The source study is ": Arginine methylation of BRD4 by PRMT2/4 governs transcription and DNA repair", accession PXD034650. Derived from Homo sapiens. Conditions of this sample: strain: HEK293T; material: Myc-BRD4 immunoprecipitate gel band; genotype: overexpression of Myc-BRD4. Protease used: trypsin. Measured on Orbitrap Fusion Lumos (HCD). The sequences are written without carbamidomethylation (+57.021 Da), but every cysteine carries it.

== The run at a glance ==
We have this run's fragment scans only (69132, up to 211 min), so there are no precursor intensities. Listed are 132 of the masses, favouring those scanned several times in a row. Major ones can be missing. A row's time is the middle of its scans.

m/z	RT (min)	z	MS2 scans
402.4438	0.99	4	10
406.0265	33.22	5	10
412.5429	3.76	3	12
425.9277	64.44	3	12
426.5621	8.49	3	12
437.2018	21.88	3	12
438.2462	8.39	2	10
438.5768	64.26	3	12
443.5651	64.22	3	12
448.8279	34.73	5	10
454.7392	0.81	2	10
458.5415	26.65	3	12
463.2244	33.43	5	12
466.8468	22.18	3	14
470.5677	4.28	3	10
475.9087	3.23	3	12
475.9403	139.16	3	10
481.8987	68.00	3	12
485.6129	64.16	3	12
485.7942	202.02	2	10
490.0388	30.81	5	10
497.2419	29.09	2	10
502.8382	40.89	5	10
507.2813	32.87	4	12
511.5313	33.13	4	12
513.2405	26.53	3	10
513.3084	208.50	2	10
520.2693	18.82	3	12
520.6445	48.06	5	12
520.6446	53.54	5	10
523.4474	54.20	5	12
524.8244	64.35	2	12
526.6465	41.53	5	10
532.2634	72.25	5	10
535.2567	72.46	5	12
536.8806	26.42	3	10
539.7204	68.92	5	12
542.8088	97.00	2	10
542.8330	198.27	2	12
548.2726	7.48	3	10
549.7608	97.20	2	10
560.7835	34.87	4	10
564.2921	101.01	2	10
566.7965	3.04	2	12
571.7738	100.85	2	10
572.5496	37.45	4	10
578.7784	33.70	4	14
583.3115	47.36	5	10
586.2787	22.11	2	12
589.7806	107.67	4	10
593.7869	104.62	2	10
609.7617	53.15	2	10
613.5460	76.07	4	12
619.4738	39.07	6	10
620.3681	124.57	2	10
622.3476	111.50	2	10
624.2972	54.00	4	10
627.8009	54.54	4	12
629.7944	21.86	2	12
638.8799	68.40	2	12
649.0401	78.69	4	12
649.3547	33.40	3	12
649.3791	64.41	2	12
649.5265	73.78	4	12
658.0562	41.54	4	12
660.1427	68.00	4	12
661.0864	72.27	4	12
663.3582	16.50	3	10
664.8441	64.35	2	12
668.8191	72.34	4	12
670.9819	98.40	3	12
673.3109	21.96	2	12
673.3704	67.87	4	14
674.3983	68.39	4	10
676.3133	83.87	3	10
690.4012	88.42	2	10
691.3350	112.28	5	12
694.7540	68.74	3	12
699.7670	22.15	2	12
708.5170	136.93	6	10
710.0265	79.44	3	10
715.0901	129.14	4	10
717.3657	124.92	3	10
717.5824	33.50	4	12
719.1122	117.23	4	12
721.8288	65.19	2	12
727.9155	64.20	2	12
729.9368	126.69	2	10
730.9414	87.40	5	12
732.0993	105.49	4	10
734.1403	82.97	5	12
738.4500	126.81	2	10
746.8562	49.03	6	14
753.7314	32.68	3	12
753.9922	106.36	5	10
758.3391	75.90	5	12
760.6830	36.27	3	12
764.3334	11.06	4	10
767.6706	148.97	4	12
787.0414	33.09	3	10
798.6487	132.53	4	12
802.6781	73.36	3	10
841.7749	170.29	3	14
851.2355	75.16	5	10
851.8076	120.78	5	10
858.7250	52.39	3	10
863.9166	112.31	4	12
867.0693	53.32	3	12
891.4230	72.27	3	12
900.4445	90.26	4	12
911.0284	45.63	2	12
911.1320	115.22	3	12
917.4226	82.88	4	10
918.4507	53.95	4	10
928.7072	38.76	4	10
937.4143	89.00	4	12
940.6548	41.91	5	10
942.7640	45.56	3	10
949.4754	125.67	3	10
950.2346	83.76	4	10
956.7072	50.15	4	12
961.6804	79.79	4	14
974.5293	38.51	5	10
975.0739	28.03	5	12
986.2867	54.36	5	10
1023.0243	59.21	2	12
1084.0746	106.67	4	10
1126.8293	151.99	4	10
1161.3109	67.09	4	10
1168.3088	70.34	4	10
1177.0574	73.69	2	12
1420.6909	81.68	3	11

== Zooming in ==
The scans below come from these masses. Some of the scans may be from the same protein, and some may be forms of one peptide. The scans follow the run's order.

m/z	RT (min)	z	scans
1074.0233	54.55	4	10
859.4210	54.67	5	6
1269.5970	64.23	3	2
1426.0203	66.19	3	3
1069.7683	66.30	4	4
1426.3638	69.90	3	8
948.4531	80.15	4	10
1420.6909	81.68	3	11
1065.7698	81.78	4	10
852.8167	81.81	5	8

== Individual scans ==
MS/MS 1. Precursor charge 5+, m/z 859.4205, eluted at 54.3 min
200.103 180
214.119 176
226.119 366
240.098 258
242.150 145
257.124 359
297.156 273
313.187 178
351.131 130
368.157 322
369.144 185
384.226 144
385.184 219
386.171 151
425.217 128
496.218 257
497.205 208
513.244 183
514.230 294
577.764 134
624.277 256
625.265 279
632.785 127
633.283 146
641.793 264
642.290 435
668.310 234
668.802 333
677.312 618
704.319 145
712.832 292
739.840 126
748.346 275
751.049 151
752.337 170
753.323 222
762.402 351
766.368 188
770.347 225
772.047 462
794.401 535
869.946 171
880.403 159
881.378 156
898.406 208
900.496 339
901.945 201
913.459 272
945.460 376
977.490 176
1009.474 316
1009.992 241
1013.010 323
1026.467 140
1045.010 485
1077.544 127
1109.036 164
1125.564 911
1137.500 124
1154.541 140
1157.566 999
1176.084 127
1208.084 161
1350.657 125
Ion assignments: 900.50: y7, 794.40: y13(2+), 901.95: y15(2+) +SQ, 945.46: y16(2+) +S, 1009.47: y17(2+) +Q, 1045.01: y18(2+) +A, 1109.04: y19(2+) +Q, 1157.57: y20(2+) +P, 772.05: y20(3+), 1208.08: y21(2+) +T, 386.17: b3 +QEQ, 514.23: b4 +Q, 642.29: b5 +Q, 770.35: b6 +Q, 898.41: b7 +Q, 1026.47: b8 +Q, 1154.54: b9 +Q, 762.40: y13-CH4SO(2+), 869.95: y15-CH4SO(2+), 913.46: y16-CH4SO(2+), 977.49: y17-CH4SO(2+), 1013.01: y18-CH4SO(2+), 1125.56: y20-CH4SO(2+), 1176.08: y21-CH4SO(2+), 240.10: b2-H2O, 368.16: b3-H2O, 369.14: b3-NH3, 496.22: b4-H2O, 497.21: b4-NH3, 624.28: b5-H2O, 625.27: b5-NH3, 752.34: b6-H2O, 753.32: b6-NH3, 880.40: b7-H2O, 881.38: b7-NH3, 1137.50: b9-NH3, 200.10: int(QA), 214.12: int(AAA), 226.12: int(PQ), 242.15: int(AAV), 257.12: int(QQ), 297.16: int(PQA), 313.19: int(AAAV), 385.18: int(QQQ), 425.22: int(PQAQ), 513.24: int(QQQQ)
Rank 1: QEQQQQQQQQAAAVAAAATPQAQSSQPQSM[Oxidation]LDQQRELAR
Chance of being right: 90%
Protein: Bromodomain-containing protein 4 (BRD4, O60885)

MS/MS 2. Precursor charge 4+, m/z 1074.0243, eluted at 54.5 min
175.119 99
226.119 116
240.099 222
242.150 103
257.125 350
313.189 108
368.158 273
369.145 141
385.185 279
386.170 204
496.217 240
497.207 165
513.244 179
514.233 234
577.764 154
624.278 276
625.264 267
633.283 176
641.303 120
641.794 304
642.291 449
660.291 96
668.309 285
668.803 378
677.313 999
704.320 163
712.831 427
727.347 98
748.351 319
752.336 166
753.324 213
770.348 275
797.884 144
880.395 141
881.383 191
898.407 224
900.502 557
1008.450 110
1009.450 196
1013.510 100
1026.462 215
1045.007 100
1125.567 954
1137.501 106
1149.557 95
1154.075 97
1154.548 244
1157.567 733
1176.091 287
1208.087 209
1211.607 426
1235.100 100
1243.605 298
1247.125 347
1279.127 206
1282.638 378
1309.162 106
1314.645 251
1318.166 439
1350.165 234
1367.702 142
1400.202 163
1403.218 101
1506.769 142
The same neutral mass as scan 1, at another charge and at about the same time. Recurring here: that scan's b5, b6, b7, b8, y7, y18(2+), y20(2+) and y21(2+).
Ion assignments: 175.12: y1 +R, 900.50: y7, 1045.01: y18(2+), 1157.57: y20(2+) +PQ, 1208.09: y21(2+) +T, 1243.61: y22(2+) +A, 1279.13: y23(2+) +A, 1314.65: y24(2+) +A, 1350.17: y25(2+) +A, 386.17: b3 +QEQ, 514.23: b4 +Q, 642.29: b5 +Q, 770.35: b6 +Q, 898.41: b7 +Q, 1026.46: b8 +Q, 1125.57: y20-CH4SO(2+), 1176.09: y21-CH4SO(2+), 1211.61: y22-CH4SO(2+), 1235.10: y22-NH3(2+), 1247.13: y23-CH4SO(2+), 1318.17: y25-CH4SO(2+), 240.10: b2-H2O, 368.16: b3-H2O, 369.15: b3-NH3, 496.22: b4-H2O, 497.21: b4-NH3, 624.28: b5-H2O, 625.26: b5-NH3, 752.34: b6-H2O, 753.32: b6-NH3, 880.40: b7-H2O, 881.38: b7-NH3, 1008.45: b8-H2O, 1009.45: b8-NH3, 1137.50: b9-NH3, 226.12: int(PQ), 242.15: int(AAV), 257.13: int(QQ), 313.19: int(AAAV), 385.19: int(QQQ), 513.24: int(QQQQ)
Rank 1: QEQQQQQQQQAAAVAAAATPQAQSSQPQSM[Oxidation]LDQQRELAR
Chance of being right: 90%
Protein: Bromodomain-containing protein 4 (BRD4, O60885)

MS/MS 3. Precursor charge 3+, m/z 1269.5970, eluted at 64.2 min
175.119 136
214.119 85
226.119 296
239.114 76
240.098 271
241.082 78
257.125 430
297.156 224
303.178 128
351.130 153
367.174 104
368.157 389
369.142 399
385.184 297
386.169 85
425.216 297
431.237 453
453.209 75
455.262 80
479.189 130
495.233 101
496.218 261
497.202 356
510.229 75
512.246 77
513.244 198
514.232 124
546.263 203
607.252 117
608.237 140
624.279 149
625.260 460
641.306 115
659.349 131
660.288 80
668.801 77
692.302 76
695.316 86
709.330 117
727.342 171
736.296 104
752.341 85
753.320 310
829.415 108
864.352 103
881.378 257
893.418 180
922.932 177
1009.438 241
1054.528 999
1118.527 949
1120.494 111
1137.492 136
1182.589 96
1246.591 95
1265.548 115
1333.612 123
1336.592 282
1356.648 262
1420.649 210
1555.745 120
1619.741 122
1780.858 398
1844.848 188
Ion assignments: 175.12: y1 +R, 303.18: y2 +Q, 431.24: y3 +Q, 546.26: y4 +D, 659.35: y5 +L, 893.42: y7 +SM[Oxidation], 1118.53: y9 +PQ, 1246.59: y10 +Q, 1333.61: y11 +S, 1420.65: y12 +S, 1619.74: y14 +AQ, 1844.85: y16 +PQ, 922.93: y16(2+), 241.08: b2 +[Gln->pyro-Glu]-QE, 369.14: b3 +Q, 497.20: b4 +Q, 625.26: b5 +Q, 753.32: b6 +Q, 881.38: b7 +Q, 1009.44: b8 +Q, 1137.49: b9 +Q, 1265.55: b10 +Q, 1336.59: b11 +A, 829.42: y7-CH4SO, 1054.53: y9-CH4SO, 1182.59: y10-CH4SO, 1356.65: y12-CH4SO, 1555.75: y14-CH4SO, 1780.86: y16-CH4SO, 351.13: b3-H2O, 479.19: b4-H2O, 607.25: b5-H2O, 608.24: b5-NH3, 736.30: b6-NH3, 864.35: b7-NH3, 214.12: int(AAA), 226.12: int(PQ), 257.13: int(QQ), 297.16: int(PQA), 368.16: int(EQQ-H2O), 385.18: int(QQQ), 386.17: int(EQQ), 425.22: int(PQAQ), 512.25: int(PQAQS), 513.24: int(QQQQ)
Rank 1: [Gln->pyro-Glu]-QEQQQQQQQQAAAVAAAATPQAQSSQPQSM[Oxidation]LDQQR
Chance of being right: 99%
Protein: Bromodomain-containing protein 4 (BRD4, O60885)

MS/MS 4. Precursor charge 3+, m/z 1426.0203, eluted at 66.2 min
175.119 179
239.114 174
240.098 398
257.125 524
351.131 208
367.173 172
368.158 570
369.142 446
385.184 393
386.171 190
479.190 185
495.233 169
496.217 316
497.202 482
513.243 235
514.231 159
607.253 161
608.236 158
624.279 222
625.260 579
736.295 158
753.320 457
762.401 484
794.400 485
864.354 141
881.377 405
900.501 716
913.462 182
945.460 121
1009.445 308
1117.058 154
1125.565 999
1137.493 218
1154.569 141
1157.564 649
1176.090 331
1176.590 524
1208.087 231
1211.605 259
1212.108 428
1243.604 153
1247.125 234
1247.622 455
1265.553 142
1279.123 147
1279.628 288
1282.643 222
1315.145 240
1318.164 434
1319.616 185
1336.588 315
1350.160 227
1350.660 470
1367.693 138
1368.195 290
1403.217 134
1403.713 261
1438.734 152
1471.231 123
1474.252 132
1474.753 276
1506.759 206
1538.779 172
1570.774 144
Compared with scan 1, this peptide measures about 17.03 Da lighter. Recurring here: that scan's y7, y13(2+), y16(2+), y20(2+) and y21(2+). Shifted by that mass: that scan's b3 to 369.14, b4 to 497.20, b5 to 625.26, b6 to 753.32, b7 to 881.38.
Ion assignments: 175.12: y1 +R, 900.50: y7, 794.40: y13(2+), 945.46: y16(2+) +SSQ, 1157.56: y20(2+), 1208.09: y21(2+) +T, 1243.60: y22(2+) +A, 1279.12: y23(2+) +A, 1350.16: y25(2+) +AA, 369.14: b3 +[Gln->pyro-Glu]-QEQ, 497.20: b4 +Q, 625.26: b5 +Q, 753.32: b6 +Q, 881.38: b7 +Q, 1009.45: b8 +Q, 1137.49: b9 +Q, 1265.55: b10 +Q, 1336.59: b11 +A, 1570.77: y13-NH3, 762.40: y13-CH4SO(2+), 913.46: y16-CH4SO(2+), 1125.57: y20-CH4SO(2+), 1176.09: y21-CH4SO(2+), 1211.61: y22-CH4SO(2+), 1247.13: y23-CH4SO(2+), 1318.16: y25-CH4SO(2+), 351.13: b3-H2O, 479.19: b4-H2O, 607.25: b5-H2O, 608.24: b5-NH3, 736.30: b6-NH3, 864.35: b7-NH3, 385.18: int(QQQ), 513.24: int(QQQQ), 1176.59: y21-CH4SO(2+) M+1, 1212.11: y22-CH4SO(2+) M+1, 1247.62: y23-CH4SO(2+) M+1, 1279.63: y23(2+) M+1, 1350.66: y25(2+) M+1
Rank 1: [Gln->pyro-Glu]-QEQQQQQQQQAAAVAAAATPQAQSSQPQSM[Oxidation]LDQQRELAR
Chance of being right: 90%
Protein: Bromodomain-containing protein 4 (BRD4, O60885)

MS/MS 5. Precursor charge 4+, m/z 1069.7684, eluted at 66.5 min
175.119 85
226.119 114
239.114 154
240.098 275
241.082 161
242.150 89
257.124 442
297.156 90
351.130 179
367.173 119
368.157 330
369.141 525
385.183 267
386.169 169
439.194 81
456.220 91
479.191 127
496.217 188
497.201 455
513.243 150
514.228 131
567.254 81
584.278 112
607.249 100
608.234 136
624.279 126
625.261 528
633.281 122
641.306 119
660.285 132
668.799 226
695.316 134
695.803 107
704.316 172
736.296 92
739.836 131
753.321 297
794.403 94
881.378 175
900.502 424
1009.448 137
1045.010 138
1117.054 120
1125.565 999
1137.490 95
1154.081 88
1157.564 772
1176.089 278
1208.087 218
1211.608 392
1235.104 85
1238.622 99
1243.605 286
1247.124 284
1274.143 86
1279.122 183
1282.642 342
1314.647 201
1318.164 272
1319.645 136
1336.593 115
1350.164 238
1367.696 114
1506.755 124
Same neutral mass as scan 4, at another charge and at about the same time. Recurring here: scan 4's y1, y7, y13(2+), y20(2+), y21(2+), y22(2+), y23(2+) and y25(2+).
Ion assignments: 175.12: y1 +R, 900.50: y7, 794.40: y13(2+), 1045.01: y18(2+), 1157.56: y20(2+) +PQ, 1208.09: y21(2+) +T, 1243.61: y22(2+) +A, 1279.12: y23(2+) +A, 1314.65: y24(2+) +A, 1350.16: y25(2+) +A, 241.08: b2 +[Gln->pyro-Glu]-QE, 369.14: b3 +Q, 497.20: b4 +Q, 625.26: b5 +Q, 753.32: b6 +Q, 881.38: b7 +Q, 1009.45: b8 +Q, 1137.49: b9 +Q, 1336.59: b11 +QA, 1125.57: y20-CH4SO(2+), 1176.09: y21-CH4SO(2+), 1211.61: y22-CH4SO(2+), 1235.10: y22-NH3(2+), 1247.12: y23-CH4SO(2+), 1282.64: y24-CH4SO(2+), 1318.16: y25-CH4SO(2+), 351.13: b3-H2O, 479.19: b4-H2O, 607.25: b5-H2O, 608.23: b5-NH3, 736.30: b6-NH3, 226.12: int(PQ), 242.15: int(AAV), 257.12: int(QQ), 297.16: int(PQA), 368.16: int(EQQ-H2O), 385.18: int(QQQ), 386.17: int(EQQ), 456.22: int(QQQA), 513.24: int(QQQQ), 514.23: int(EQQQ)
Rank 1: [Gln->pyro-Glu]-QEQQQQQQQQAAAVAAAATPQAQSSQPQSM[Oxidation]LDQQRELAR
Chance of being right: 99%
Protein: Bromodomain-containing protein 4 (BRD4, O60885)

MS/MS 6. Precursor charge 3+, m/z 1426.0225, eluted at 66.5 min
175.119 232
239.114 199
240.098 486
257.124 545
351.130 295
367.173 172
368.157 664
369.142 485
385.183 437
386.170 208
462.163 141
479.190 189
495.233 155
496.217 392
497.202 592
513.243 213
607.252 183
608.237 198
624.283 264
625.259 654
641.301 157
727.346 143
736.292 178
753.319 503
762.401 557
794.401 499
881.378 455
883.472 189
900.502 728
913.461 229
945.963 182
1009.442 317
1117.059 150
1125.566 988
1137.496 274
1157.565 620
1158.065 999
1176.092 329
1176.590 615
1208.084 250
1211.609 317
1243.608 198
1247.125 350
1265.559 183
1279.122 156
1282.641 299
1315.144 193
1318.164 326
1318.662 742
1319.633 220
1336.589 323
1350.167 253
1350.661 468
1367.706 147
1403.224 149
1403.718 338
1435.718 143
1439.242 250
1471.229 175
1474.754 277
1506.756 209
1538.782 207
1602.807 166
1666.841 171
The same neutral mass as scan 5, at another charge and at about the same time. Shared peaks include that scan's y1, y7, y13(2+), y20(2+), y21(2+), y22(2+), y23(2+) and y25(2+).
Ion assignments: 175.12: y1 +R, 900.50: y7, 794.40: y13(2+), 1157.57: y20(2+), 1208.08: y21(2+) +T, 1243.61: y22(2+) +A, 1279.12: y23(2+) +A, 1350.17: y25(2+) +AA, 369.14: b3 +[Gln->pyro-Glu]-QEQ, 497.20: b4 +Q, 625.26: b5 +Q, 753.32: b6 +Q, 881.38: b7 +Q, 1009.44: b8 +Q, 1137.50: b9 +Q, 1265.56: b10 +Q, 1336.59: b11 +A, 883.47: y7-NH3, 762.40: y13-CH4SO(2+), 1125.57: y20-CH4SO(2+), 1176.09: y21-CH4SO(2+), 1211.61: y22-CH4SO(2+), 1247.13: y23-CH4SO(2+), 1318.16: y25-CH4SO(2+), 351.13: b3-H2O, 479.19: b4-H2O, 607.25: b5-H2O, 608.24: b5-NH3, 736.29: b6-NH3, 368.16: int(EQQ-H2O), 385.18: int(QQQ), 386.17: int(EQQ), 513.24: int(QQQQ), 1158.07: y20(2+) M+1, 1176.59: y21-CH4SO(2+) M+1, 1318.66: y25-CH4SO(2+) M+1, 1350.66: y25(2+) M+1
Rank 1: [Gln->pyro-Glu]-QEQQQQQQQQAAAVAAAATPQAQSSQPQSM[Oxidation]LDQQRELAR
Chance of being right: 90%
Protein: Bromodomain-containing protein 4 (BRD4, O60885)

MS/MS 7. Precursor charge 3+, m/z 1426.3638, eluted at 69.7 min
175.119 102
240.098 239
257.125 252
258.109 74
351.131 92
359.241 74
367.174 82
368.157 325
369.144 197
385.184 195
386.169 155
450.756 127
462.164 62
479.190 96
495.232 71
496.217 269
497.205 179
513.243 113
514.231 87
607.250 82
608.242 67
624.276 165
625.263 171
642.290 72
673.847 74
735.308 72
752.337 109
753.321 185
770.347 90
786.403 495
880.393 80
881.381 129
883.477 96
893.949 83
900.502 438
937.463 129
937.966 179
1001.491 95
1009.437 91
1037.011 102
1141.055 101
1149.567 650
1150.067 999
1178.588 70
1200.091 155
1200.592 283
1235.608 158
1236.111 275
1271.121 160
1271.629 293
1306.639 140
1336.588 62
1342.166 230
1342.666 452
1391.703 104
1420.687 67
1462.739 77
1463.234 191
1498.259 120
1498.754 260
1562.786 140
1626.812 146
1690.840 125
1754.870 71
Relative to scan 1, this peptide measures about 16.00 Da lighter. Recurring here: scan 1's b3, b4, b5, b6 and y7. Shifted by that mass, divided by the ion's charge: scan 1's y13(2+) to 786.40, y15(2+) to 893.95, y16(2+) to 937.46, y17(2+) to 1001.49, y18(2+) to 1037.01.
Ion assignments: 175.12: y1 +R, 359.24: y3 +LA, 900.50: y7, 450.76: y7(2+), 673.85: y11(2+), 786.40: y13(2+) +PQ, 893.95: y15(2+) +SQ, 937.46: y16(2+) +S, 1001.49: y17(2+) +Q, 1037.01: y18(2+) +A, 1149.57: y20(2+) +PQ, 1200.09: y21(2+) +T, 1235.61: y22(2+) +A, 1271.12: y23(2+) +A, 1306.64: y24(2+) +A, 1342.17: y25(2+) +A, 1391.70: y26(2+) +V, 1462.74: y28(2+) +AA, 1498.26: y29(2+) +A, 258.11: b2 +QE, 386.17: b3 +Q, 514.23: b4 +Q, 642.29: b5 +Q, 770.35: b6 +Q, 883.48: y7-NH3, 1141.06: y20-NH3(2+), 240.10: b2-H2O, 368.16: b3-H2O, 369.14: b3-NH3, 496.22: b4-H2O, 497.21: b4-NH3, 624.28: b5-H2O, 625.26: b5-NH3, 752.34: b6-H2O, 753.32: b6-NH3, 880.39: b7-H2O, 881.38: b7-NH3, 1009.44: b8-NH3, 1336.59: b11-NH3, 1420.69: precursor-NH3(3+), 257.13: int(QQ), 385.18: int(QQQ), 513.24: int(QQQQ), 937.97: y16(2+) M+1, 1150.07: y20(2+) M+1, 1200.59: y21(2+) M+1, 1236.11: y22(2+) M+1, 1271.63: y23(2+) M+1, 1342.67: y25(2+) M+1, 1463.23: y28(2+) M+1, 1498.75: y29(2+) M+1
Rank 1: QEQQQQQQQQAAAVAAAATPQAQSSQPQSMLDQQRELAR
Chance of being right: 99%
Protein: Bromodomain-containing protein 4 (BRD4, O60885)

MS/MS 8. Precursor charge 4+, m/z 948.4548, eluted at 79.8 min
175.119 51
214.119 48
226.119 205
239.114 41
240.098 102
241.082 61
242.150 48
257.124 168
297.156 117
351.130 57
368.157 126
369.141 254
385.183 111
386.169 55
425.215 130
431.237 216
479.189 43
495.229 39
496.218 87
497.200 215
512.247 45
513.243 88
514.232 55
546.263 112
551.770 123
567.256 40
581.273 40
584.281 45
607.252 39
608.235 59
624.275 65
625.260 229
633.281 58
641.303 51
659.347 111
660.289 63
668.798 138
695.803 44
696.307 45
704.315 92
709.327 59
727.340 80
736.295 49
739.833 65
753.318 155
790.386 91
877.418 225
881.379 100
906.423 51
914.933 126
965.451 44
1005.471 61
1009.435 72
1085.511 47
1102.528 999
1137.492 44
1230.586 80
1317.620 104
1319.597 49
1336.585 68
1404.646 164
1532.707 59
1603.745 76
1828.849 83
Against scan 3, the neutral mass is about 15.98 Da lighter. Shared peaks include scan 3's b7, b8, b9, b11, y1, y3, y4 and y5. Shifted by that mass: scan 3's y9 to 1102.53, y10 to 1230.59, y11 to 1317.62, y12 to 1404.65, y14 to 1603.75.
Ion assignments: 175.12: y1 +R, 431.24: y3 +QQ, 546.26: y4 +D, 659.35: y5 +L, 790.39: y6 +M, 877.42: y7 +S, 1005.47: y8 +Q, 1102.53: y9 +P, 551.77: y9(2+), 1230.59: y10 +Q, 1317.62: y11 +S, 1404.65: y12 +S, 1532.71: y13 +Q, 1603.75: y14 +A, 1828.85: y16 +PQ, 914.93: y16(2+), 965.45: y17(2+) +T, 241.08: b2 +[Gln->pyro-Glu]-QE, 369.14: b3 +Q, 497.20: b4 +Q, 625.26: b5 +Q, 753.32: b6 +Q, 881.38: b7 +Q, 1009.44: b8 +Q, 1137.49: b9 +Q, 1336.59: b11 +QA, 1085.51: y9-NH3, 906.42: y16-NH3(2+), 351.13: b3-H2O, 479.19: b4-H2O, 607.25: b5-H2O, 608.24: b5-NH3, 736.30: b6-NH3, 214.12: int(AAA), 226.12: int(PQ), 242.15: int(AAV), 257.12: int(QQ), 297.16: int(PQA), 368.16: int(EQQ-H2O), 385.18: int(QQQ), 386.17: int(EQQ), 425.22: int(PQAQ), 512.25: int(PQAQS), 513.24: int(QQQQ)
Rank 1: [Gln->pyro-Glu]-QEQQQQQQQQAAAVAAAATPQAQSSQPQSMLDQQR
Chance of being right: 99%
Protein: Bromodomain-containing protein 4 (BRD4, O60885)

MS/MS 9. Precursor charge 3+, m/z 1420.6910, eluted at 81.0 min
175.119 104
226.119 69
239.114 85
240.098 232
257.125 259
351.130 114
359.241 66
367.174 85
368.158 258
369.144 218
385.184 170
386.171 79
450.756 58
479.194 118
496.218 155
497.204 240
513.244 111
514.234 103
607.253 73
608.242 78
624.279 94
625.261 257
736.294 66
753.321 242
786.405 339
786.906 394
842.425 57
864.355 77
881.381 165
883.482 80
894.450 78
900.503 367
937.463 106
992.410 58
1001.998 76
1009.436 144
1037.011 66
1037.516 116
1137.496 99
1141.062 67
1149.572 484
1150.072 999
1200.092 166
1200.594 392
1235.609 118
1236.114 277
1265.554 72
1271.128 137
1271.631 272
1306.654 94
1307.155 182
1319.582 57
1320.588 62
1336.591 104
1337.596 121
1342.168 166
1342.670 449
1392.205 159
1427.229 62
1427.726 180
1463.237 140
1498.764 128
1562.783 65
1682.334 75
Relative to scan 4, the neutral mass is about 15.99 Da lighter. The peaks in common include scan 4's b6, b7, b8, b9, b10, b11, y1 and y7. Shifted by that mass, divided by the ion's charge: scan 4's y13(2+) to 786.41, y16(2+) to 937.46, y20(2+) to 1149.57, y21(2+) to 1200.09, y22(2+) to 1235.61.
Ion assignments: 175.12: y1 +R, 359.24: y3 +LA, 900.50: y7, 450.76: y7(2+), 786.41: y13(2+), 937.46: y16(2+) +SSQ, 1037.01: y18(2+) +AQ, 1149.57: y20(2+) +PQ, 1200.09: y21(2+) +T, 1235.61: y22(2+) +A, 1271.13: y23(2+) +A, 1306.65: y24(2+) +A, 1342.17: y25(2+) +A, 1427.23: y27(2+) +AV, 369.14: b3 +[Gln->pyro-Glu]-QEQ, 497.20: b4 +Q, 625.26: b5 +Q, 753.32: b6 +Q, 881.38: b7 +Q, 1009.44: b8 +Q, 1137.50: b9 +Q, 1265.55: b10 +Q, 1336.59: b11 +A, 883.48: y7-NH3, 1141.06: y20-NH3(2+), 351.13: b3-H2O, 479.19: b4-H2O, 607.25: b5-H2O, 608.24: b5-NH3, 736.29: b6-NH3, 864.36: b7-NH3, 992.41: b8-NH3, 1319.58: b11-NH3, 226.12: int(PQ), 257.13: int(QQ), 368.16: int(EQQ-H2O), 385.18: int(QQQ), 386.17: int(EQQ), 513.24: int(QQQQ), 786.91: y13(2+) M+1, 1037.52: y18(2+) M+1, 1150.07: y20(2+) M+1, 1200.59: y21(2+) M+1, 1236.11: y22(2+) M+1, 1271.63: y23(2+) M+1, 1307.16: y24(2+) M+1, 1320.59: b11-NH3 M+1, 1337.60: b11 M+1, 1342.67: y25(2+) M+1, 1427.73: y27(2+) M+1
Rank 1: [Gln->pyro-Glu]-QEQQQQQQQQAAAVAAAATPQAQSSQPQSMLDQQRELAR
Chance of being right: 98%
Protein: Bromodomain-containing protein 4 (BRD4, O60885)

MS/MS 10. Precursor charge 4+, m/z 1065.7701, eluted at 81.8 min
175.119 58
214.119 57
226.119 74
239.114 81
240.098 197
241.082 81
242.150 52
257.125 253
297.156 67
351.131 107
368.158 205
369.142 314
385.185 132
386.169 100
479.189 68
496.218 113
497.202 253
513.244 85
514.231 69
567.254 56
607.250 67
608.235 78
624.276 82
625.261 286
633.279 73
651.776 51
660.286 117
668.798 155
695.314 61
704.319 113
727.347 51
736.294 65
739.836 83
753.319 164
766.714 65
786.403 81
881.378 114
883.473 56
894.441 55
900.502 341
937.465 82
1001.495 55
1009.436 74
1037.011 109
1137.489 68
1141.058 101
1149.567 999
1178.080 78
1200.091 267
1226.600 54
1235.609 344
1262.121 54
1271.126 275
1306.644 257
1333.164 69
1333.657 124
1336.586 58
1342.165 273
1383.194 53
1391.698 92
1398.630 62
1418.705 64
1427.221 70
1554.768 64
The same neutral mass as scan 9, in a different charge state. Recurring here: scan 9's y18(2+), y20(2+), y21(2+), y22(2+), y23(2+), y24(2+), y25(2+) and y27(2+).
Ion assignments: 175.12: y1 +R, 900.50: y7, 786.40: y13(2+), 937.47: y16(2+) +SSQ, 1001.50: y17(2+) +Q, 1037.01: y18(2+) +A, 1149.57: y20(2+) +PQ, 766.71: y20(3+), 1200.09: y21(2+) +T, 1235.61: y22(2+) +A, 1271.13: y23(2+) +A, 1306.64: y24(2+) +A, 1342.17: y25(2+) +A, 1391.70: y26(2+) +V, 1427.22: y27(2+) +A, 241.08: b2 +[Gln->pyro-Glu]-QE, 369.14: b3 +Q, 497.20: b4 +Q, 625.26: b5 +Q, 753.32: b6 +Q, 881.38: b7 +Q, 1009.44: b8 +Q, 1137.49: b9 +Q, 1336.59: b11 +QA, 883.47: y7-NH3, 1554.77: y13-NH3, 1141.06: y20-NH3(2+), 1226.60: y22-H2O(2+), 1262.12: y23-H2O(2+), 1333.16: y25-H2O(2+), 1333.66: y25-NH3(2+), 1383.19: y26-NH3(2+), 1418.71: y27-NH3(2+), 351.13: b3-H2O, 479.19: b4-H2O, 607.25: b5-H2O, 608.24: b5-NH3, 736.29: b6-NH3, 214.12: int(AAA), 226.12: int(PQ), 242.15: int(AAV), 257.13: int(QQ), 297.16: int(PQA), 368.16: int(EQQ-H2O), 385.19: int(QQQ), 386.17: int(EQQ), 513.24: int(QQQQ)
Rank 1: [Gln->pyro-Glu]-QEQQQQQQQQAAAVAAAATPQAQSSQPQSMLDQQRELAR
Chance of being right: 99%
Protein: Bromodomain-containing protein 4 (BRD4, O60885)

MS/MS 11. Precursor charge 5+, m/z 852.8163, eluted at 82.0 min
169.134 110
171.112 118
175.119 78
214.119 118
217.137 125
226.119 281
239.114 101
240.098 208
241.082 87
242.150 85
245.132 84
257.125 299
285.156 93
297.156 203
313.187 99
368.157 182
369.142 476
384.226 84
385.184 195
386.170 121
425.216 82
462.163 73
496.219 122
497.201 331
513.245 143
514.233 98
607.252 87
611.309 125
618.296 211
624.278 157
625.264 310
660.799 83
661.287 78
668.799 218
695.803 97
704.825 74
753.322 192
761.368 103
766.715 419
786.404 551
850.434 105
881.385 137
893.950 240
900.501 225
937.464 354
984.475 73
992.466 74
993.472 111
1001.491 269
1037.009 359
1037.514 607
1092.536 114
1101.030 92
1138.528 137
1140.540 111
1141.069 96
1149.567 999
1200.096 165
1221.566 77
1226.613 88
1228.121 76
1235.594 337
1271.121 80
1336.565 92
The same neutral mass as scan 9, at another charge. Shared peaks include scan 9's y7, y13(2+), y16(2+), y18(2+), y20(2+), y21(2+), y22(2+) and y23(2+).
Ion assignments: 175.12: y1 +R, 900.50: y7, 786.40: y13(2+), 850.43: y14(2+) +Q, 893.95: y15(2+) +S, 937.46: y16(2+) +S, 1001.49: y17(2+) +Q, 1037.01: y18(2+) +A, 1101.03: y19(2+) +Q, 1149.57: y20(2+) +P, 766.72: y20(3+), 1200.10: y21(2+) +T, 1235.59: y22(2+) +A, 1271.12: y23(2+) +A, 241.08: b2 +[Gln->pyro-Glu]-QE, 369.14: b3 +Q, 497.20: b4 +Q, 625.26: b5 +Q, 753.32: b6 +Q, 881.39: b7 +Q, 1092.54: y19-NH3(2+), 1141.07: y20-NH3(2+), 1226.61: y22-H2O(2+), 607.25: b5-H2O, 171.11: int(AV), 214.12: int(AAA), 217.14: int(ML-CO), 226.12: int(PQ), 242.15: int(AAV), 245.13: int(ML), 257.13: int(QQ), 285.16: int(AAAA), 297.16: int(PQA), 313.19: int(AAAV), 368.16: int(EQQ-H2O), 385.18: int(QQQ), 386.17: int(EQQ), 425.22: int(PQAQ), 513.25: int(QQQQ), 1037.51: y18(2+) M+1
Rank 1: [Gln->pyro-Glu]-QEQQQQQQQQAAAVAAAATPQAQSSQPQSMLDQQRELAR
Chance of being right: 99%
Protein: Bromodomain-containing protein 4 (BRD4, O60885)

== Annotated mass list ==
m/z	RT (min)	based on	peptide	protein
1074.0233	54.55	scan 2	QEQQQQQQQQAAAVAAAATPQAQSSQPQSM[Oxidation]LDQQRELAR	BRD4
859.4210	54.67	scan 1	QEQQQQQQQQAAAVAAAATPQAQSSQPQSM[Oxidation]LDQQRELAR	BRD4
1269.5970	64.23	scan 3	[Gln->pyro-Glu]-QEQQQQQQQQAAAVAAAATPQAQSSQPQSM[Oxidation]LDQQR	BRD4
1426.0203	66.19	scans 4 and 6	[Gln->pyro-Glu]-QEQQQQQQQQAAAVAAAATPQAQSSQPQSM[Oxidation]LDQQRELAR	BRD4
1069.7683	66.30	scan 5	[Gln->pyro-Glu]-QEQQQQQQQQAAAVAAAATPQAQSSQPQSM[Oxidation]LDQQRELAR	BRD4
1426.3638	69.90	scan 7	QEQQQQQQQQAAAVAAAATPQAQSSQPQSMLDQQRELAR	BRD4
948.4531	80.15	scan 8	[Gln->pyro-Glu]-QEQQQQQQQQAAAVAAAATPQAQSSQPQSMLDQQR	BRD4
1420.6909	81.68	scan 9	[Gln->pyro-Glu]-QEQQQQQQQQAAAVAAAATPQAQSSQPQSMLDQQRELAR	BRD4
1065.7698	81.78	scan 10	[Gln->pyro-Glu]-QEQQQQQQQQAAAVAAAATPQAQSSQPQSMLDQQRELAR	BRD4
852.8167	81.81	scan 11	[Gln->pyro-Glu]-QEQQQQQQQQAAAVAAAATPQAQSSQPQSMLDQQRELAR	BRD4

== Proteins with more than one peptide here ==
- Scans 1, 2, 3, 4, 5, 6, 7, 8, 9, 10 and 11: 2 peptides of Bromodomain-containing protein 4 (BRD4, O60885). These scans cover residues 1291-1329 of its 1362 residues.